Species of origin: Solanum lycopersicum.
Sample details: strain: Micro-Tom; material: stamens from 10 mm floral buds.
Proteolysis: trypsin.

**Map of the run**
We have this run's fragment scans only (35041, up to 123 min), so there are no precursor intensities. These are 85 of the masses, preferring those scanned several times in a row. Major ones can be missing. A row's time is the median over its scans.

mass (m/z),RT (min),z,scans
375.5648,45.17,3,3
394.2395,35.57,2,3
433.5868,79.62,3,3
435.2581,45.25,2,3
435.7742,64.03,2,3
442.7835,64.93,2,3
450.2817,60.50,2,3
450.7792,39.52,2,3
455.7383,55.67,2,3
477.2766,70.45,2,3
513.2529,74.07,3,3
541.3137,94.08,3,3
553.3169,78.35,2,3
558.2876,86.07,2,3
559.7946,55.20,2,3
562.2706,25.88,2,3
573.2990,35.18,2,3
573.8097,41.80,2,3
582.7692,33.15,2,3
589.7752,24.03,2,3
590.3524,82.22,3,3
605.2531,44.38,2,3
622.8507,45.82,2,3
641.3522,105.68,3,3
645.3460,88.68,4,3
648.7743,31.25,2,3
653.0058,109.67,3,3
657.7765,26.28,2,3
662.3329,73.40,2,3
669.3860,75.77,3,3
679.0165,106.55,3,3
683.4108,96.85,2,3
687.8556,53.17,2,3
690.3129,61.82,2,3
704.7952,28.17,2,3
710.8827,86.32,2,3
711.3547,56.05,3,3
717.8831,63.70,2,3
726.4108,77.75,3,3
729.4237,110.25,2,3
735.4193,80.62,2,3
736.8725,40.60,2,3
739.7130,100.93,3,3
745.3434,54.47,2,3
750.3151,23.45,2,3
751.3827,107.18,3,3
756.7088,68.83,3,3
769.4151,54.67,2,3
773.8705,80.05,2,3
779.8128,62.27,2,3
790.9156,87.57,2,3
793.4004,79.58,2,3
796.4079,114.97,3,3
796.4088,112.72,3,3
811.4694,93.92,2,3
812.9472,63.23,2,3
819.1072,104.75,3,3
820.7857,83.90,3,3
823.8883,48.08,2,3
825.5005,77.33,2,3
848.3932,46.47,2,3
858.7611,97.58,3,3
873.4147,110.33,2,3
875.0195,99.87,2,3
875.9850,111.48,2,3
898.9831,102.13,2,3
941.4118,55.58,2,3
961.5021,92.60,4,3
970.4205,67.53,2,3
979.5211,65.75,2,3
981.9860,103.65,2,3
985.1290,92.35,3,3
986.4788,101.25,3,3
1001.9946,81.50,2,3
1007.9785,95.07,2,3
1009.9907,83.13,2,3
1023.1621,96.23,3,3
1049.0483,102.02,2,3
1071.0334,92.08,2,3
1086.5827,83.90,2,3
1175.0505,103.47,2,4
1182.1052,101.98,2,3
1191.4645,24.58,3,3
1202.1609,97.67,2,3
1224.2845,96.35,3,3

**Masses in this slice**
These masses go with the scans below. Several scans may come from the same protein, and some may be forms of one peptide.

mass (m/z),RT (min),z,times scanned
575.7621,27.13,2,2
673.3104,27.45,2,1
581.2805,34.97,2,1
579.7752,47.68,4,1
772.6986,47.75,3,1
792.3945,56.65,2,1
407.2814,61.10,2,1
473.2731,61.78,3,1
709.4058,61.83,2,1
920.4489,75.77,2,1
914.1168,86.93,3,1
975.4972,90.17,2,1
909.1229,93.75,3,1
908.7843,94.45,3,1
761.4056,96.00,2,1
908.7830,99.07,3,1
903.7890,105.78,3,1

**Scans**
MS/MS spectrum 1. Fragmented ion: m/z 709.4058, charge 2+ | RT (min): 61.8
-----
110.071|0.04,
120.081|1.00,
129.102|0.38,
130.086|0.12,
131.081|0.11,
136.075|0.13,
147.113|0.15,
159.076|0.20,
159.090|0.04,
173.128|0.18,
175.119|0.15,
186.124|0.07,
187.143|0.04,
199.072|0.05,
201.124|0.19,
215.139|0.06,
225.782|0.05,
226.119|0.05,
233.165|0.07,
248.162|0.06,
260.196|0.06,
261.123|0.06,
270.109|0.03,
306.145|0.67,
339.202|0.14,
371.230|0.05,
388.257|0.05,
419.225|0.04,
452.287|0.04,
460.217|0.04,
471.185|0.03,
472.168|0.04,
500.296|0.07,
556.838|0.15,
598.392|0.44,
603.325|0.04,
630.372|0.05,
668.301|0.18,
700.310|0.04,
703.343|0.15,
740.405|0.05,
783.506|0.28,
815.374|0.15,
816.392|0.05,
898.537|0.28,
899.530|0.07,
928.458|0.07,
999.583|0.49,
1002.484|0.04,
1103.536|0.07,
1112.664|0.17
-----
Annotated peaks: 147.113 -> y1 +K, 260.196 -> y2 +L, 388.257 -> y3 +Q, 598.392 -> y5 +PI, 783.506 -> y7 +GK, 898.537 -> y8 +D, 999.583 -> y9 +T, 500.296 -> y9^2, 1112.664 -> y10 +L, 556.838 -> y10^2, 630.372 -> y11^2 +F, 159.076 -> b2 +TG, 306.145 -> b3 +F, 419.225 -> b4 +L, 129.102 -> y1-H2O, 130.086 -> y1-NH3, 371.230 -> y3-NH3, 131.081 -> a2, 186.124 -> int GK, 187.143 -> int LT-CO, 215.139 -> int LT, 339.202 -> int PIQ, 452.287 -> int PIQL, 120.081 -> Imm-F
Potential peptides:
* TGFLTDGKPIQLK, 0.99
From: Pyruvate kinase (LOC101250010, A0A3Q7FW96)

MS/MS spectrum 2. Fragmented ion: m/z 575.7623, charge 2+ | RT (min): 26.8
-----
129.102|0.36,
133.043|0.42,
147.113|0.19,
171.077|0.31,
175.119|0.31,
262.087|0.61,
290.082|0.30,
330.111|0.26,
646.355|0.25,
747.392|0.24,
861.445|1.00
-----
Annotated peaks: 175.119 -> y1 +R, 646.355 -> y6, 747.392 -> y7 +T, 861.445 -> y8 +N, 290.082 -> b2 +C(cam)E, 133.043 -> a1, 262.087 -> a2
Potential peptides:
* C(cam)ENTATLGER, 0.90
From: Pyruvate kinase (LOC101250010, A0A3Q7FW96)

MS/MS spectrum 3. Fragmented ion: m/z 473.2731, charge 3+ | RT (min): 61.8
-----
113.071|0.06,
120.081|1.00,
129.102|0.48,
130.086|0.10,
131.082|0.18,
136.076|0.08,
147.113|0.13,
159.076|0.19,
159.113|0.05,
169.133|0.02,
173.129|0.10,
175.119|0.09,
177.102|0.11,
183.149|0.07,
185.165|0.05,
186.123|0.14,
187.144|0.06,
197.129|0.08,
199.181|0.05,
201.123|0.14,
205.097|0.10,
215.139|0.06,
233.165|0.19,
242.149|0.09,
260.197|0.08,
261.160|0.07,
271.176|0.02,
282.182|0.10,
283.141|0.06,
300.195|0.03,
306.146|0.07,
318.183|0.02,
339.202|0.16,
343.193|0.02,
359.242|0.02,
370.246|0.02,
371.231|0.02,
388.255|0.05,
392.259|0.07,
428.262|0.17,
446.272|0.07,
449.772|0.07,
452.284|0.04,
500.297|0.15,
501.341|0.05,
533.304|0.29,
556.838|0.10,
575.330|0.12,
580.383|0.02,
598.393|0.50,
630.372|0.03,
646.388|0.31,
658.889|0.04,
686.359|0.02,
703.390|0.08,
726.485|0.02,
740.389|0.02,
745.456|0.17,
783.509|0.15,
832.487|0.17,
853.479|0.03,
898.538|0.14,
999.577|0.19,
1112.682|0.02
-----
The same neutral mass as scan 1, at another charge and at about the same time. Recurring here: scan 1's y3, y5, y7, y8, y9, y9^2, y10^2 and y11^2.
Annotated peaks: 147.113 -> y1 +K, 260.197 -> y2 +L, 388.255 -> y3 +Q, 501.341 -> y4 +I, 598.393 -> y5 +P, 726.485 -> y6 +K, 783.509 -> y7 +G, 392.259 -> y7^2, 898.538 -> y8 +D, 449.772 -> y8^2, 999.577 -> y9 +T, 500.297 -> y9^2, 556.838 -> y10^2 +L, 630.372 -> y11^2 +F, 658.889 -> y12^2 +G, 159.076 -> b2 +TG, 306.146 -> b3 +F, 129.102 -> y1-H2O, 130.086 -> y1-NH3, 370.246 -> y3-H2O, 371.231 -> y3-NH3, 131.082 -> a2, 177.102 -> int GF-CO, 186.123 -> int GK, 187.144 -> int LT-CO, 197.129 -> int LT-H2O, 205.097 -> int GF, 215.139 -> int LT, 233.165 -> int FL-CO, 242.149 -> int IQ, 261.160 -> int FL, 318.183 -> int GFL, 339.202 -> int PIQ, 452.284 -> int PIQL, 120.081 -> Imm-F
Potential peptides:
* TGFLTDGKPIQLK, 0.99
From: Pyruvate kinase (LOC101250010, A0A3Q7FW96)
Likely also present: LSVLSSALR (2+, m/z 473.29): 175.119 -> y1, 201.123 -> b2, 359.242 -> y3, 446.272 -> y4, 533.304 -> y5, 646.388 -> y6, 745.456 -> y7, 832.487 -> y8

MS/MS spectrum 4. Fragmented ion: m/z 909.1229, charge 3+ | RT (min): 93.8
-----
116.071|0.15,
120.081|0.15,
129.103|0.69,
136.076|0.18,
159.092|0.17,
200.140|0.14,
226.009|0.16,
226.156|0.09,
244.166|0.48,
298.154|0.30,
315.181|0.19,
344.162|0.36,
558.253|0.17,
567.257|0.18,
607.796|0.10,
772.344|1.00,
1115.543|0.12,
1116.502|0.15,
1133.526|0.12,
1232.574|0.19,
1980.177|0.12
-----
Annotated peaks: 116.071 -> y1 +P, 244.166 -> y2 +K, 772.344 -> b7, 567.257 -> b10^2 +PYT, 1232.574 -> b11 +V, 226.156 -> y2-H2O, 558.253 -> b10-H2O^2, 315.181 -> int WK, 136.076 -> Imm-Y, 159.092 -> Imm-W
Potential peptides:
* RPASNMDPYTVTSM(ox)IAETTIVWKP via the M+1 peak, 0.55
From: Glutamine synthetase (LOC101261030, A0A3Q7GIP0), if the peptide is right

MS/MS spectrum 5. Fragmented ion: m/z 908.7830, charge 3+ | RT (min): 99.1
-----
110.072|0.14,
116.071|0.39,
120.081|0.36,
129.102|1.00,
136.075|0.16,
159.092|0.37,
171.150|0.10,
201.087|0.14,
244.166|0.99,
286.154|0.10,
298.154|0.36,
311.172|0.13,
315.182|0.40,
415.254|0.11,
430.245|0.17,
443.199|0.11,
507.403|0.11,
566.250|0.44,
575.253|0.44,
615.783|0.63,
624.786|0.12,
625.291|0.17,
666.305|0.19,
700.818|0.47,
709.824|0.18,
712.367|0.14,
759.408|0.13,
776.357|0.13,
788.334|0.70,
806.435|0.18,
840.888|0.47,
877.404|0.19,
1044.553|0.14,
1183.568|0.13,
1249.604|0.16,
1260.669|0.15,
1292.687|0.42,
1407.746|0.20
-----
Annotated peaks: 116.071 -> y1 +P, 244.166 -> y2 +K, 430.245 -> y3 +W, 788.334 -> b7, 443.199 -> b8^2 +P, 575.253 -> b10^2 +YT, 624.786 -> b11^2 +V, 840.888 -> b15^2, 566.250 -> b10-H2O^2, 615.783 -> b11-H2O^2, 666.305 -> b12-H2O^2, 709.824 -> b13-H2O^2, 201.087 -> int AE, 286.154 -> int VW, 315.182 -> int WK, 415.254 -> int TTIV, 136.075 -> Imm-Y, 159.092 -> Imm-W, 625.291 -> b11^2 iso1
Potential peptides:
* RPASNM(ox)DPYTVTSMIAETTIVWKP, 0.90
From: Glutamine synthetase (LOC101261030, A0A3Q7GIP0)

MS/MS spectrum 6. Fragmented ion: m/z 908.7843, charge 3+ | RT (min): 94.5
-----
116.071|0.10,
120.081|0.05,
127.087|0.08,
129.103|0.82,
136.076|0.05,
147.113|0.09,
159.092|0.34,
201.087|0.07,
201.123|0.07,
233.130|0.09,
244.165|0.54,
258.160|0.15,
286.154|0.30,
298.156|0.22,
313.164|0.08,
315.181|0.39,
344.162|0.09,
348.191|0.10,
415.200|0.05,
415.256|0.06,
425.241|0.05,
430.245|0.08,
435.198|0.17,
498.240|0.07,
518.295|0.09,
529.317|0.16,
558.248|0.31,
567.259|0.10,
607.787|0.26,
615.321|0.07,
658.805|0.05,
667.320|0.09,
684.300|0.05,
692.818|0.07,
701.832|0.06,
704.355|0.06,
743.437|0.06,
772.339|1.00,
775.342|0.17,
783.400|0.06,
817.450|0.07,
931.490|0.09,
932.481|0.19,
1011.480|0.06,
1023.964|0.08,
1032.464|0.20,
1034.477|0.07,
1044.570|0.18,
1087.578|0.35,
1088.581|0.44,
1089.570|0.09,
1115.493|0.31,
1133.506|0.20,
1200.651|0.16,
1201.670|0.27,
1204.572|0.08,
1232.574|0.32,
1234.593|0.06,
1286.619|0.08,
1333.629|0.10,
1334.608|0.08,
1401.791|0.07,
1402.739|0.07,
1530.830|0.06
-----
Same precursor as scan 5, but 5 min earlier. A modification may sit on another residue here, which would move the fragments between the two sites. Shared peaks include that scan's y1, y2 and y3.
Annotated peaks: 116.071 -> y1 +P, 244.165 -> y2 +K, 430.245 -> y3 +W, 529.317 -> y4 +V, 743.437 -> y6 +TI, 1044.570 -> y9 +AET, 772.339 -> b7, 435.198 -> b8^2 +P, 1032.464 -> b9 +Y, 1133.506 -> b10 +T, 567.259 -> b10^2, 1232.574 -> b11 +V, 1333.629 -> b12 +T, 667.320 -> b12^2, 1115.493 -> b10-H2O, 558.248 -> b10-H2O^2, 607.787 -> b11-H2O^2, 658.805 -> b12-NH3^2, 701.832 -> b13-H2O^2, 775.342 -> b14-H2O^2, 1204.572 -> a11, 201.087 -> int AE, 201.123 -> int TV, 258.160 -> int VW-CO, 286.154 -> int VW, 315.181 -> int WK, 415.256 -> int TTIV, 136.076 -> Imm-Y, 159.092 -> Imm-W
Potential peptides:
* RPASNMDPYTVTSM(ox)IAETTIVWKP, 0.99
From: Glutamine synthetase (LOC101261030, A0A3Q7GIP0)

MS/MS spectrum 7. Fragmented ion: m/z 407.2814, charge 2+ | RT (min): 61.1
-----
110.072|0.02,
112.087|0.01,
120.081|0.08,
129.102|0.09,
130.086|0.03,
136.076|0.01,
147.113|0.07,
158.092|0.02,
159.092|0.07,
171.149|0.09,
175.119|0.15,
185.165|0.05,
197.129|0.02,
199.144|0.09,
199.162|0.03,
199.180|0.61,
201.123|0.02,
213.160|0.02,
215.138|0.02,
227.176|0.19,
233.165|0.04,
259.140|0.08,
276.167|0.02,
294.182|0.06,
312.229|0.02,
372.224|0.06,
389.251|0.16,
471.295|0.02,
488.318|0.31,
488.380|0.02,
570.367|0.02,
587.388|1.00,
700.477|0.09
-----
Annotated peaks: 175.119 -> y1 +R, 276.167 -> y2 +T, 389.251 -> y3 +L, 488.318 -> y4 +V, 587.388 -> y5 +V, 700.477 -> y6 +I, 227.176 -> b2 +LI, 158.092 -> y1-NH3, 259.140 -> y2-NH3, 372.224 -> y3-NH3, 471.295 -> y4-NH3, 570.367 -> y5-NH3, 199.180 -> a2, 171.149 -> int VV-CO, 185.165 -> int IV-CO, 197.129 -> int LT-H2O, 199.144 -> int VV, 213.160 -> int IV, 215.138 -> int LT, 312.229 -> int IVV, 112.087 -> Imm-R-NH3
Potential peptides:
* LIVVLTR, 0.99
From: Pyruvate kinase (LOC101250010, A0A3Q7FW96)

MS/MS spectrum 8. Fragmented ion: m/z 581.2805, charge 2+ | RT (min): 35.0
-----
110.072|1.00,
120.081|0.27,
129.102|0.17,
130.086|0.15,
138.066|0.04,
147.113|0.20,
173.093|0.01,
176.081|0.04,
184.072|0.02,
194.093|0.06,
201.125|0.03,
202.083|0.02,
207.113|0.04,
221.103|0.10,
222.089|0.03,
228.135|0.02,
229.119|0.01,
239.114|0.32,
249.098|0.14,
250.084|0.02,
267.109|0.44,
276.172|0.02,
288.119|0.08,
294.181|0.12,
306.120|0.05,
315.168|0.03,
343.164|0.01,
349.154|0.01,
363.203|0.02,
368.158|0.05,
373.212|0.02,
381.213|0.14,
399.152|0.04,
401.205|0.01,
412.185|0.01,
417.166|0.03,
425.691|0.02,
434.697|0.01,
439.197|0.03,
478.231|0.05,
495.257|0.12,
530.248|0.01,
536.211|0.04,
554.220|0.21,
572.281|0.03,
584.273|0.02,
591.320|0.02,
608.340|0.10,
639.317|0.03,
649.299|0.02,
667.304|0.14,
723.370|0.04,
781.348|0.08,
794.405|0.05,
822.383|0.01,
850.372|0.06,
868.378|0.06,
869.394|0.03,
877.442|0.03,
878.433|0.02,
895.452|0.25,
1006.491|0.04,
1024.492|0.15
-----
Annotated peaks: 147.113 -> y1 +K, 294.181 -> y2 +F, 381.213 -> y3 +S, 495.257 -> y4 +N, 608.340 -> y5 +I, 723.370 -> y6 +D, 794.405 -> y7 +A, 895.452 -> y8 +T, 1024.492 -> y9 +E, 267.109 -> b2 +HE, 368.158 -> b3 +T, 439.197 -> b4 +A, 554.220 -> b5 +D, 667.304 -> b6 +I, 781.348 -> b7 +N, 868.378 -> b8 +S, 434.697 -> b8^2, 129.102 -> y1-H2O, 130.086 -> y1-NH3, 276.172 -> y2-H2O, 363.203 -> y3-H2O, 478.231 -> y4-NH3, 591.320 -> y5-NH3, 877.442 -> y8-H2O, 878.433 -> y8-NH3, 1006.491 -> y9-H2O, 249.098 -> b2-H2O, 536.211 -> b5-H2O, 649.299 -> b6-H2O, 850.372 -> b8-H2O, 425.691 -> b8-H2O^2, 239.114 -> a2, 572.281 -> parent-H2O^2, 173.093 -> int TA, 184.072 -> int NS-H2O, 201.125 -> int DI-CO, 202.083 -> int NS, 228.135 -> int IN, 229.119 -> int DI, 288.119 -> int TAD, 315.168 -> int INS, 343.164 -> int DIN, 349.154 -> int NSF, 401.205 -> int TADI, 110.072 -> Imm-H, 120.081 -> Imm-F
Potential peptides:
* HETADINSFK, 0.99
From: Glutamine synthetase (LOC101261030, A0A3Q7GIP0)

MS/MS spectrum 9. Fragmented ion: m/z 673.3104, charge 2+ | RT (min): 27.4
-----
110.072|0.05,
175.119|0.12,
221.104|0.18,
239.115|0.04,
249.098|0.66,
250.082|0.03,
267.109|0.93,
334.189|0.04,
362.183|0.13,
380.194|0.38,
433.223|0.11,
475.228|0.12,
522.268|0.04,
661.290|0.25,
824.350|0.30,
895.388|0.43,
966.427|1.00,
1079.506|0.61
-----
Annotated peaks: 175.119 -> y1 +R, 475.228 -> y4 +GNE, 661.290 -> y6 +GE, 824.350 -> y7 +Y, 895.388 -> y8 +A, 966.427 -> y9 +A, 1079.506 -> y10 +I, 267.109 -> b2 +EH, 380.194 -> b3 +I, 522.268 -> b5 +AA, 249.098 -> b2-H2O, 362.183 -> b3-H2O, 433.223 -> b4-H2O, 239.115 -> a2, 110.072 -> Imm-H
Potential peptides:
* EHIAAYGEGNER, 0.99
From: Glutamine synthetase (LOC101261030, A0A3Q7GIP0)

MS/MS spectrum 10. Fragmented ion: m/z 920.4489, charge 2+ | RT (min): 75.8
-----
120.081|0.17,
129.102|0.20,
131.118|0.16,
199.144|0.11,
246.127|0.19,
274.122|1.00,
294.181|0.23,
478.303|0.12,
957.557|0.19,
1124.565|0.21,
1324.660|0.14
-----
Annotated peaks: 294.181 -> y2 +FK, 478.303 -> y4 +AI, 274.122 -> b2 +IC(cam), 129.102 -> y1-H2O, 246.127 -> a2, 120.081 -> Imm-F
Potential peptides:
* IC(cam)IEAESSLDNEAIFK via the M+1 peak, 0.60
From: Pyruvate kinase (LOC101250010, A0A3Q7FW96), if the peptide is right

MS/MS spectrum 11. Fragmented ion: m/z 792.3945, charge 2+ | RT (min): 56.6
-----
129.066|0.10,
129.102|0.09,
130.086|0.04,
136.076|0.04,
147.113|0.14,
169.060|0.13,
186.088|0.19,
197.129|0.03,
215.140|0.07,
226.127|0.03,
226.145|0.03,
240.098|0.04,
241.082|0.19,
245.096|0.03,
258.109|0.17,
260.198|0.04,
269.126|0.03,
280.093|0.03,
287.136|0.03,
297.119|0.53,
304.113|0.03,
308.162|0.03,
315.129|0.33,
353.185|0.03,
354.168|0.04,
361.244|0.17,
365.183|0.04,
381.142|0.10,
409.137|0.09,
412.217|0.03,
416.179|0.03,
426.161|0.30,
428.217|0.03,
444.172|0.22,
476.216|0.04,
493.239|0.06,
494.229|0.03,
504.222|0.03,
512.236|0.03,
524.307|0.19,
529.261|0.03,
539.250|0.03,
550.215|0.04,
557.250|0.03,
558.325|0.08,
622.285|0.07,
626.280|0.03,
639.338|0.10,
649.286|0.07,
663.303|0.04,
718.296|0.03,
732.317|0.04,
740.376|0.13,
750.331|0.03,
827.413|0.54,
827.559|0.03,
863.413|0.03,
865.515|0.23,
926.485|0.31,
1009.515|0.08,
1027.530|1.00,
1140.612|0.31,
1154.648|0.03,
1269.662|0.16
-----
Annotated peaks: 147.113 -> y1 +K, 260.198 -> y2 +I, 361.244 -> y3 +T, 524.307 -> y4 +Y, 639.338 -> y5 +D, 740.376 -> y6 +T, 827.413 -> y7 +S, 926.485 -> y8 +V, 1027.530 -> y9 +T, 1140.612 -> y10 +I, 1269.662 -> y11 +E, 315.129 -> b3 +EGQ, 444.172 -> b4 +E, 557.250 -> b5 +I, 129.102 -> y1-H2O, 130.086 -> y1-NH3, 1009.515 -> y9-H2O, 169.060 -> b2-H2O, 297.119 -> b3-H2O, 426.161 -> b4-H2O, 539.250 -> b5-H2O, 287.136 -> a3, 416.179 -> a4, 529.261 -> a5, 186.088 -> int GQ, 197.129 -> int IT-H2O, 215.140 -> int IT, 240.098 -> int QE-H2O, 258.109 -> int QE, 304.113 -> int STD, 428.217 -> int GQEI, 136.076 -> Imm-Y
Potential peptides:
* EGQEITVSTDYTIK, 0.99
From: Pyruvate kinase (LOC101250010, A0A3Q7FW96)

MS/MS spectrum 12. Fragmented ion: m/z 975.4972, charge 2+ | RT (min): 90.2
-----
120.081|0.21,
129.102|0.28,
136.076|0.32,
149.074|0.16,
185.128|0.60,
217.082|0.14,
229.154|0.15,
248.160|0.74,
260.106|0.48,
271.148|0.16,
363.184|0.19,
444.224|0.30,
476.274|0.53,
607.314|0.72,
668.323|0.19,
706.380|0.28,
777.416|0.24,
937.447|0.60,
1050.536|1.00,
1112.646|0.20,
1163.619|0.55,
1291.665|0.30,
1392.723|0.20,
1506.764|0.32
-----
Annotated peaks: 248.160 -> y2 +TK, 363.184 -> y3 +D, 476.274 -> y4 +L, 607.314 -> y5 +M, 706.380 -> y6 +V, 777.416 -> y7 +A, 937.447 -> y8 +C(cam), 1050.536 -> y9 +L, 1163.619 -> y10 +I, 1291.665 -> y11 +Q, 1392.723 -> y12 +T, 1506.764 -> y13 +N, 185.128 -> b2 +IA, 444.224 -> b4 +MQ, 129.102 -> y1-H2O, 217.082 -> int DT, 260.106 -> int MQ
Potential peptides:
* IAMQNTQILC(cam)AVMLDTK, 0.99
From: Pyruvate kinase (LOC101250010, A0A3Q7FW96)

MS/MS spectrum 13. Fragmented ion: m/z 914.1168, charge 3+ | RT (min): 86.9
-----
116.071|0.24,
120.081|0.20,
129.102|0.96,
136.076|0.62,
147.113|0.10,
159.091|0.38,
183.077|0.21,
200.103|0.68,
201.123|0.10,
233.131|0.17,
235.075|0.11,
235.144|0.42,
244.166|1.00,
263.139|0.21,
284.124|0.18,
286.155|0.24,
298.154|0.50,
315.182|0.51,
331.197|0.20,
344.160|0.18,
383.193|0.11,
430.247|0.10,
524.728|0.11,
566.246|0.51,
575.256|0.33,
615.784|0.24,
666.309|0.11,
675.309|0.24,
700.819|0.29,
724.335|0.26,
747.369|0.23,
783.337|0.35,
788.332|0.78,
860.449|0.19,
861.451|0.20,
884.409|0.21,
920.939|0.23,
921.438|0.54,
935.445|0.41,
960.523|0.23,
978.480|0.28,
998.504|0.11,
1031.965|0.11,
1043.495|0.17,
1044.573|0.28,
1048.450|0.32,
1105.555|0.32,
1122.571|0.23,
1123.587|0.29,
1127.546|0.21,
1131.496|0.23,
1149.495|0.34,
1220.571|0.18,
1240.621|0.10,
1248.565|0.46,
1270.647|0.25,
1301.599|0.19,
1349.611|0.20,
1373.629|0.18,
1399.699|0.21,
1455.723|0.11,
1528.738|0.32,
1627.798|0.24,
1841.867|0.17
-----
Relative to scan 6, this peptide measures about 16.00 Da heavier. Recurring here: that scan's y1, y2, y3 and y9. Moved by the same mass, divided by the ion's charge: that scan's b7 to 788.332, b9 to 1048.450, b10 to 1149.495, b10^2 to 575.256, b11 to 1248.565.
Annotated peaks: 116.071 -> y1 +P, 244.166 -> y2 +K, 430.247 -> y3 +W, 1044.573 -> y9, 788.332 -> b7, 1048.450 -> b9 +PY, 524.728 -> b9^2, 1149.495 -> b10 +T, 575.256 -> b10^2, 1248.565 -> b11 +V, 1349.611 -> b12 +T, 675.309 -> b12^2, 884.409 -> b16^2, 724.335 -> b7-CH4SO, 1131.496 -> b10-H2O, 566.246 -> b10-H2O^2, 615.784 -> b11-H2O^2, 666.309 -> b12-H2O^2, 783.337 -> b14-H2O^2, 1220.571 -> a11, 136.076 -> Imm-Y, 159.091 -> Imm-W
Potential peptides:
* RPASNM(ox)DPYTVTSM(ox)IAETTIVWKP, 0.90
From: Glutamine synthetase (LOC101261030, A0A3Q7GIP0)

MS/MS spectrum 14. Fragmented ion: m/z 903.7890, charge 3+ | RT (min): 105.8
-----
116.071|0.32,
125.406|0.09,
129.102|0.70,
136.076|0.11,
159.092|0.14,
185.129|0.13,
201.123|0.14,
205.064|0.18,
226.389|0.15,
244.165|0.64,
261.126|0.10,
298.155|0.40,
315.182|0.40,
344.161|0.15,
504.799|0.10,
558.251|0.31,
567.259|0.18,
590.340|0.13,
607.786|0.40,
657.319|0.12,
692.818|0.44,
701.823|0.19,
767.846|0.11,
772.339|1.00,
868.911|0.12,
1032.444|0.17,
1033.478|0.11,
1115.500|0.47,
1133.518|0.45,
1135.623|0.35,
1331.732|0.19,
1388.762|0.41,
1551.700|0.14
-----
Annotated peaks: 116.071 -> y1 +P, 244.165 -> y2 +K, 657.319 -> b6, 772.339 -> b7 +D, 1032.444 -> b9 +PY, 1133.518 -> b10 +T, 567.259 -> b10^2, 1551.700 -> b14, 1115.500 -> b10-H2O, 558.251 -> b10-H2O^2, 607.786 -> b11-H2O^2, 701.823 -> b13-H2O^2, 767.846 -> b14-NH3^2, 185.129 -> int IA, 201.123 -> int TV, 261.126 -> int PY, 315.182 -> int WK, 136.076 -> Imm-Y, 159.092 -> Imm-W
Potential peptides:
* RPASNMDPYTVTSMIAETTIVWKP via the M+1 peak, 0.90
From: Glutamine synthetase (LOC101261030, A0A3Q7GIP0)

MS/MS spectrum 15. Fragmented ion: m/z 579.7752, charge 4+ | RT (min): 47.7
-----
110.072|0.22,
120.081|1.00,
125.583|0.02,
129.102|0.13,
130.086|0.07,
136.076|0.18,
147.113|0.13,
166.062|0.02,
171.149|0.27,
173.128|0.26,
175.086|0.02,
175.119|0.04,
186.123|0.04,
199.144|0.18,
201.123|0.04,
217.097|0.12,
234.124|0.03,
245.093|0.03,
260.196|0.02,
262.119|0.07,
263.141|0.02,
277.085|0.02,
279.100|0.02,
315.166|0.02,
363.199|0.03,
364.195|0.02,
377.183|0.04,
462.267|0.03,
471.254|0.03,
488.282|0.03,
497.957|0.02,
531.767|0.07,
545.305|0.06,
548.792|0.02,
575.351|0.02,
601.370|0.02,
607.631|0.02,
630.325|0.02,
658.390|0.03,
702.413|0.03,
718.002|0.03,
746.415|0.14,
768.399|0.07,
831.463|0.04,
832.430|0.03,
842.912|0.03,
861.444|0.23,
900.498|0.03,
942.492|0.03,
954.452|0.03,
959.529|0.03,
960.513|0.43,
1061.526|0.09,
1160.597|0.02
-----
Annotated peaks: 147.113 -> y1 +K, 260.196 -> y2 +L, 488.282 -> y4 +NN, 601.370 -> y5 +L, 702.413 -> y6 +T, 831.463 -> y7 +E, 959.529 -> y8 +Q, 548.792 -> y9^2 +H, 630.325 -> y10^2 +Y, 607.631 -> y15^3, 954.452 -> y16^2 +S, 262.119 -> b2 +FN, 129.102 -> y1-H2O, 130.086 -> y1-NH3, 471.254 -> y4-NH3, 942.492 -> y8-NH3, 245.093 -> b2-NH3, 234.124 -> a2, 110.072 -> Imm-H, 120.081 -> Imm-F, 136.076 -> Imm-Y
Potential peptides:
* FNFSHGTHEYHQETLNNLK, 0.99
From: Pyruvate kinase (LOC101250010, A0A3Q7FW96)

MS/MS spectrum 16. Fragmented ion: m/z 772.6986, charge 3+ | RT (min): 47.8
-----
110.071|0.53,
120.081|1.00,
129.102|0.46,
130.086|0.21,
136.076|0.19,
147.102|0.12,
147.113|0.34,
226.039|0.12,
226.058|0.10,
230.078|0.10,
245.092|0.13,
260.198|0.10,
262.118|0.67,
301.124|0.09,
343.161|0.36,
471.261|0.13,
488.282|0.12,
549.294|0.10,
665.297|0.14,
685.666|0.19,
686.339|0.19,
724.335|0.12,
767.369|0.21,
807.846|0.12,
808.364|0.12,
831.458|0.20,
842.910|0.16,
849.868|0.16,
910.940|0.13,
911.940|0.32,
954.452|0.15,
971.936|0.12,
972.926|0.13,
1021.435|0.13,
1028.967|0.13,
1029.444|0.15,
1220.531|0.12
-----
Same neutral mass as scan 15, at another charge and at about the same time. Shared peaks include scan 15's b2, y1, y2, y4, y7 and y16^2.
Annotated peaks: 147.113 -> y1 +K, 260.198 -> y2 +L, 488.282 -> y4 +NN, 831.458 -> y7 +ETL, 910.940 -> y15^2, 954.452 -> y16^2 +S, 685.666 -> y17^3 +F, 262.118 -> b2 +FN, 1220.531 -> b10, 807.846 -> b13^2 +HQE, 971.936 -> b16^2 +TLN, 1028.967 -> b17^2 +N, 129.102 -> y1-H2O, 130.086 -> y1-NH3, 471.261 -> y4-NH3, 686.339 -> y11-NH3^2, 245.092 -> b2-NH3, 110.071 -> Imm-H, 120.081 -> Imm-F, 136.076 -> Imm-Y
Potential peptides:
* FNFSHGTHEYHQETLNNLK, 0.99
From: Pyruvate kinase (LOC101250010, A0A3Q7FW96)

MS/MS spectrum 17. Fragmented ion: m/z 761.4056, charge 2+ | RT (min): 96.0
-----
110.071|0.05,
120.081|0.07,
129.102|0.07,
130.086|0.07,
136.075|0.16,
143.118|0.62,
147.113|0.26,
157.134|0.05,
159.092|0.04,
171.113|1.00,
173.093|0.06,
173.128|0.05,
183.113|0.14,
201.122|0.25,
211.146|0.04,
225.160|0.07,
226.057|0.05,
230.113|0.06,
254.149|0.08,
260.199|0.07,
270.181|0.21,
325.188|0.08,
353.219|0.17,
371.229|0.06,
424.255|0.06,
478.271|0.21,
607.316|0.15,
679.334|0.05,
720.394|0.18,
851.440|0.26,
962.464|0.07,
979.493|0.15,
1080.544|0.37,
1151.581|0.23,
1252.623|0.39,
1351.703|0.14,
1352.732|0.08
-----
Annotated peaks: 147.113 -> y1 +K, 260.199 -> y2 +I, 478.271 -> y4 +SM, 607.316 -> y5 +E, 720.394 -> y6 +L, 851.440 -> y7 +M, 979.493 -> y8 +Q, 1080.544 -> y9 +T, 1151.581 -> y10 +A, 1252.623 -> y11 +T, 1351.703 -> y12 +V, 171.113 -> b2 +AV, 270.181 -> b3 +V, 371.229 -> b4 +T, 129.102 -> y1-H2O, 130.086 -> y1-NH3, 962.464 -> y8-NH3, 353.219 -> b4-H2O, 424.255 -> b5-H2O, 143.118 -> a2, 173.093 -> int TA, 173.128 -> int VT-CO, 183.113 -> int VT-H2O, 201.122 -> int VT, 230.113 -> int TQ
Potential peptides:
* AVVTATQMLESMIK, 0.99
From: Pyruvate kinase (LOC101250010, A0A3Q7FW96)

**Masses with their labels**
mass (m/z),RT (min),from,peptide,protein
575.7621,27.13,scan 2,C(cam)ENTATLGER,Pyruvate kinase (A0A3Q7FW96)
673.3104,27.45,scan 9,EHIAAYGEGNER,Glutamine synthetase (A0A3Q7GIP0)
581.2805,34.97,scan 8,HETADINSFK,Glutamine synthetase (A0A3Q7GIP0)
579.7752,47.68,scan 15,FNFSHGTHEYHQETLNNLK,Pyruvate kinase (A0A3Q7FW96)
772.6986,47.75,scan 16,FNFSHGTHEYHQETLNNLK,Pyruvate kinase (A0A3Q7FW96)
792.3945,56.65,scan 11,EGQEITVSTDYTIK,Pyruvate kinase (A0A3Q7FW96)
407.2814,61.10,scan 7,LIVVLTR,Pyruvate kinase (A0A3Q7FW96)
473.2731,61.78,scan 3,TGFLTDGKPIQLK,Pyruvate kinase (A0A3Q7FW96)
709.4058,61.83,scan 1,TGFLTDGKPIQLK,Pyruvate kinase (A0A3Q7FW96)
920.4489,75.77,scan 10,IC(cam)IEAESSLDNEAIFK via the M+1 peak (uncertain),"Pyruvate kinase (A0A3Q7FW96), if the peptide is right"
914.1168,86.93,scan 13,RPASNM(ox)DPYTVTSM(ox)IAETTIVWKP,Glutamine synthetase (A0A3Q7GIP0)
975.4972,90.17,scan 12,IAMQNTQILC(cam)AVMLDTK,Pyruvate kinase (A0A3Q7FW96)
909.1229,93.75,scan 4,RPASNMDPYTVTSM(ox)IAETTIVWKP via the M+1 peak (uncertain),"Glutamine synthetase (A0A3Q7GIP0), if the peptide is right"
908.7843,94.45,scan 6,RPASNMDPYTVTSM(ox)IAETTIVWKP,Glutamine synthetase (A0A3Q7GIP0)
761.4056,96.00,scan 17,AVVTATQMLESMIK,Pyruvate kinase (A0A3Q7FW96)
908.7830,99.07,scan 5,RPASNM(ox)DPYTVTSMIAETTIVWKP,Glutamine synthetase (A0A3Q7GIP0)
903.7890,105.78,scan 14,RPASNMDPYTVTSMIAETTIVWKP via the M+1 peak,Glutamine synthetase (A0A3Q7GIP0)

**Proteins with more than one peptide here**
- Scans 1, 2, 3, 7, 11, 12, 15, 16 and 17: 7 peptides of Pyruvate kinase (LOC101250010, A0A3Q7FW96). These scans cover residues 51-86, 92-118, 166-175, 293-306 and 397-403 of its 510 residues. Scan 10 may belong here too.
- Scans 5, 6, 8, 9, 13 and 14: 3 peptides of Glutamine synthetase (LOC101261030, A0A3Q7GIP0). These scans cover residues 279-290, 296-305 and 333-356 of its 356 residues. Scan 4 may belong here too.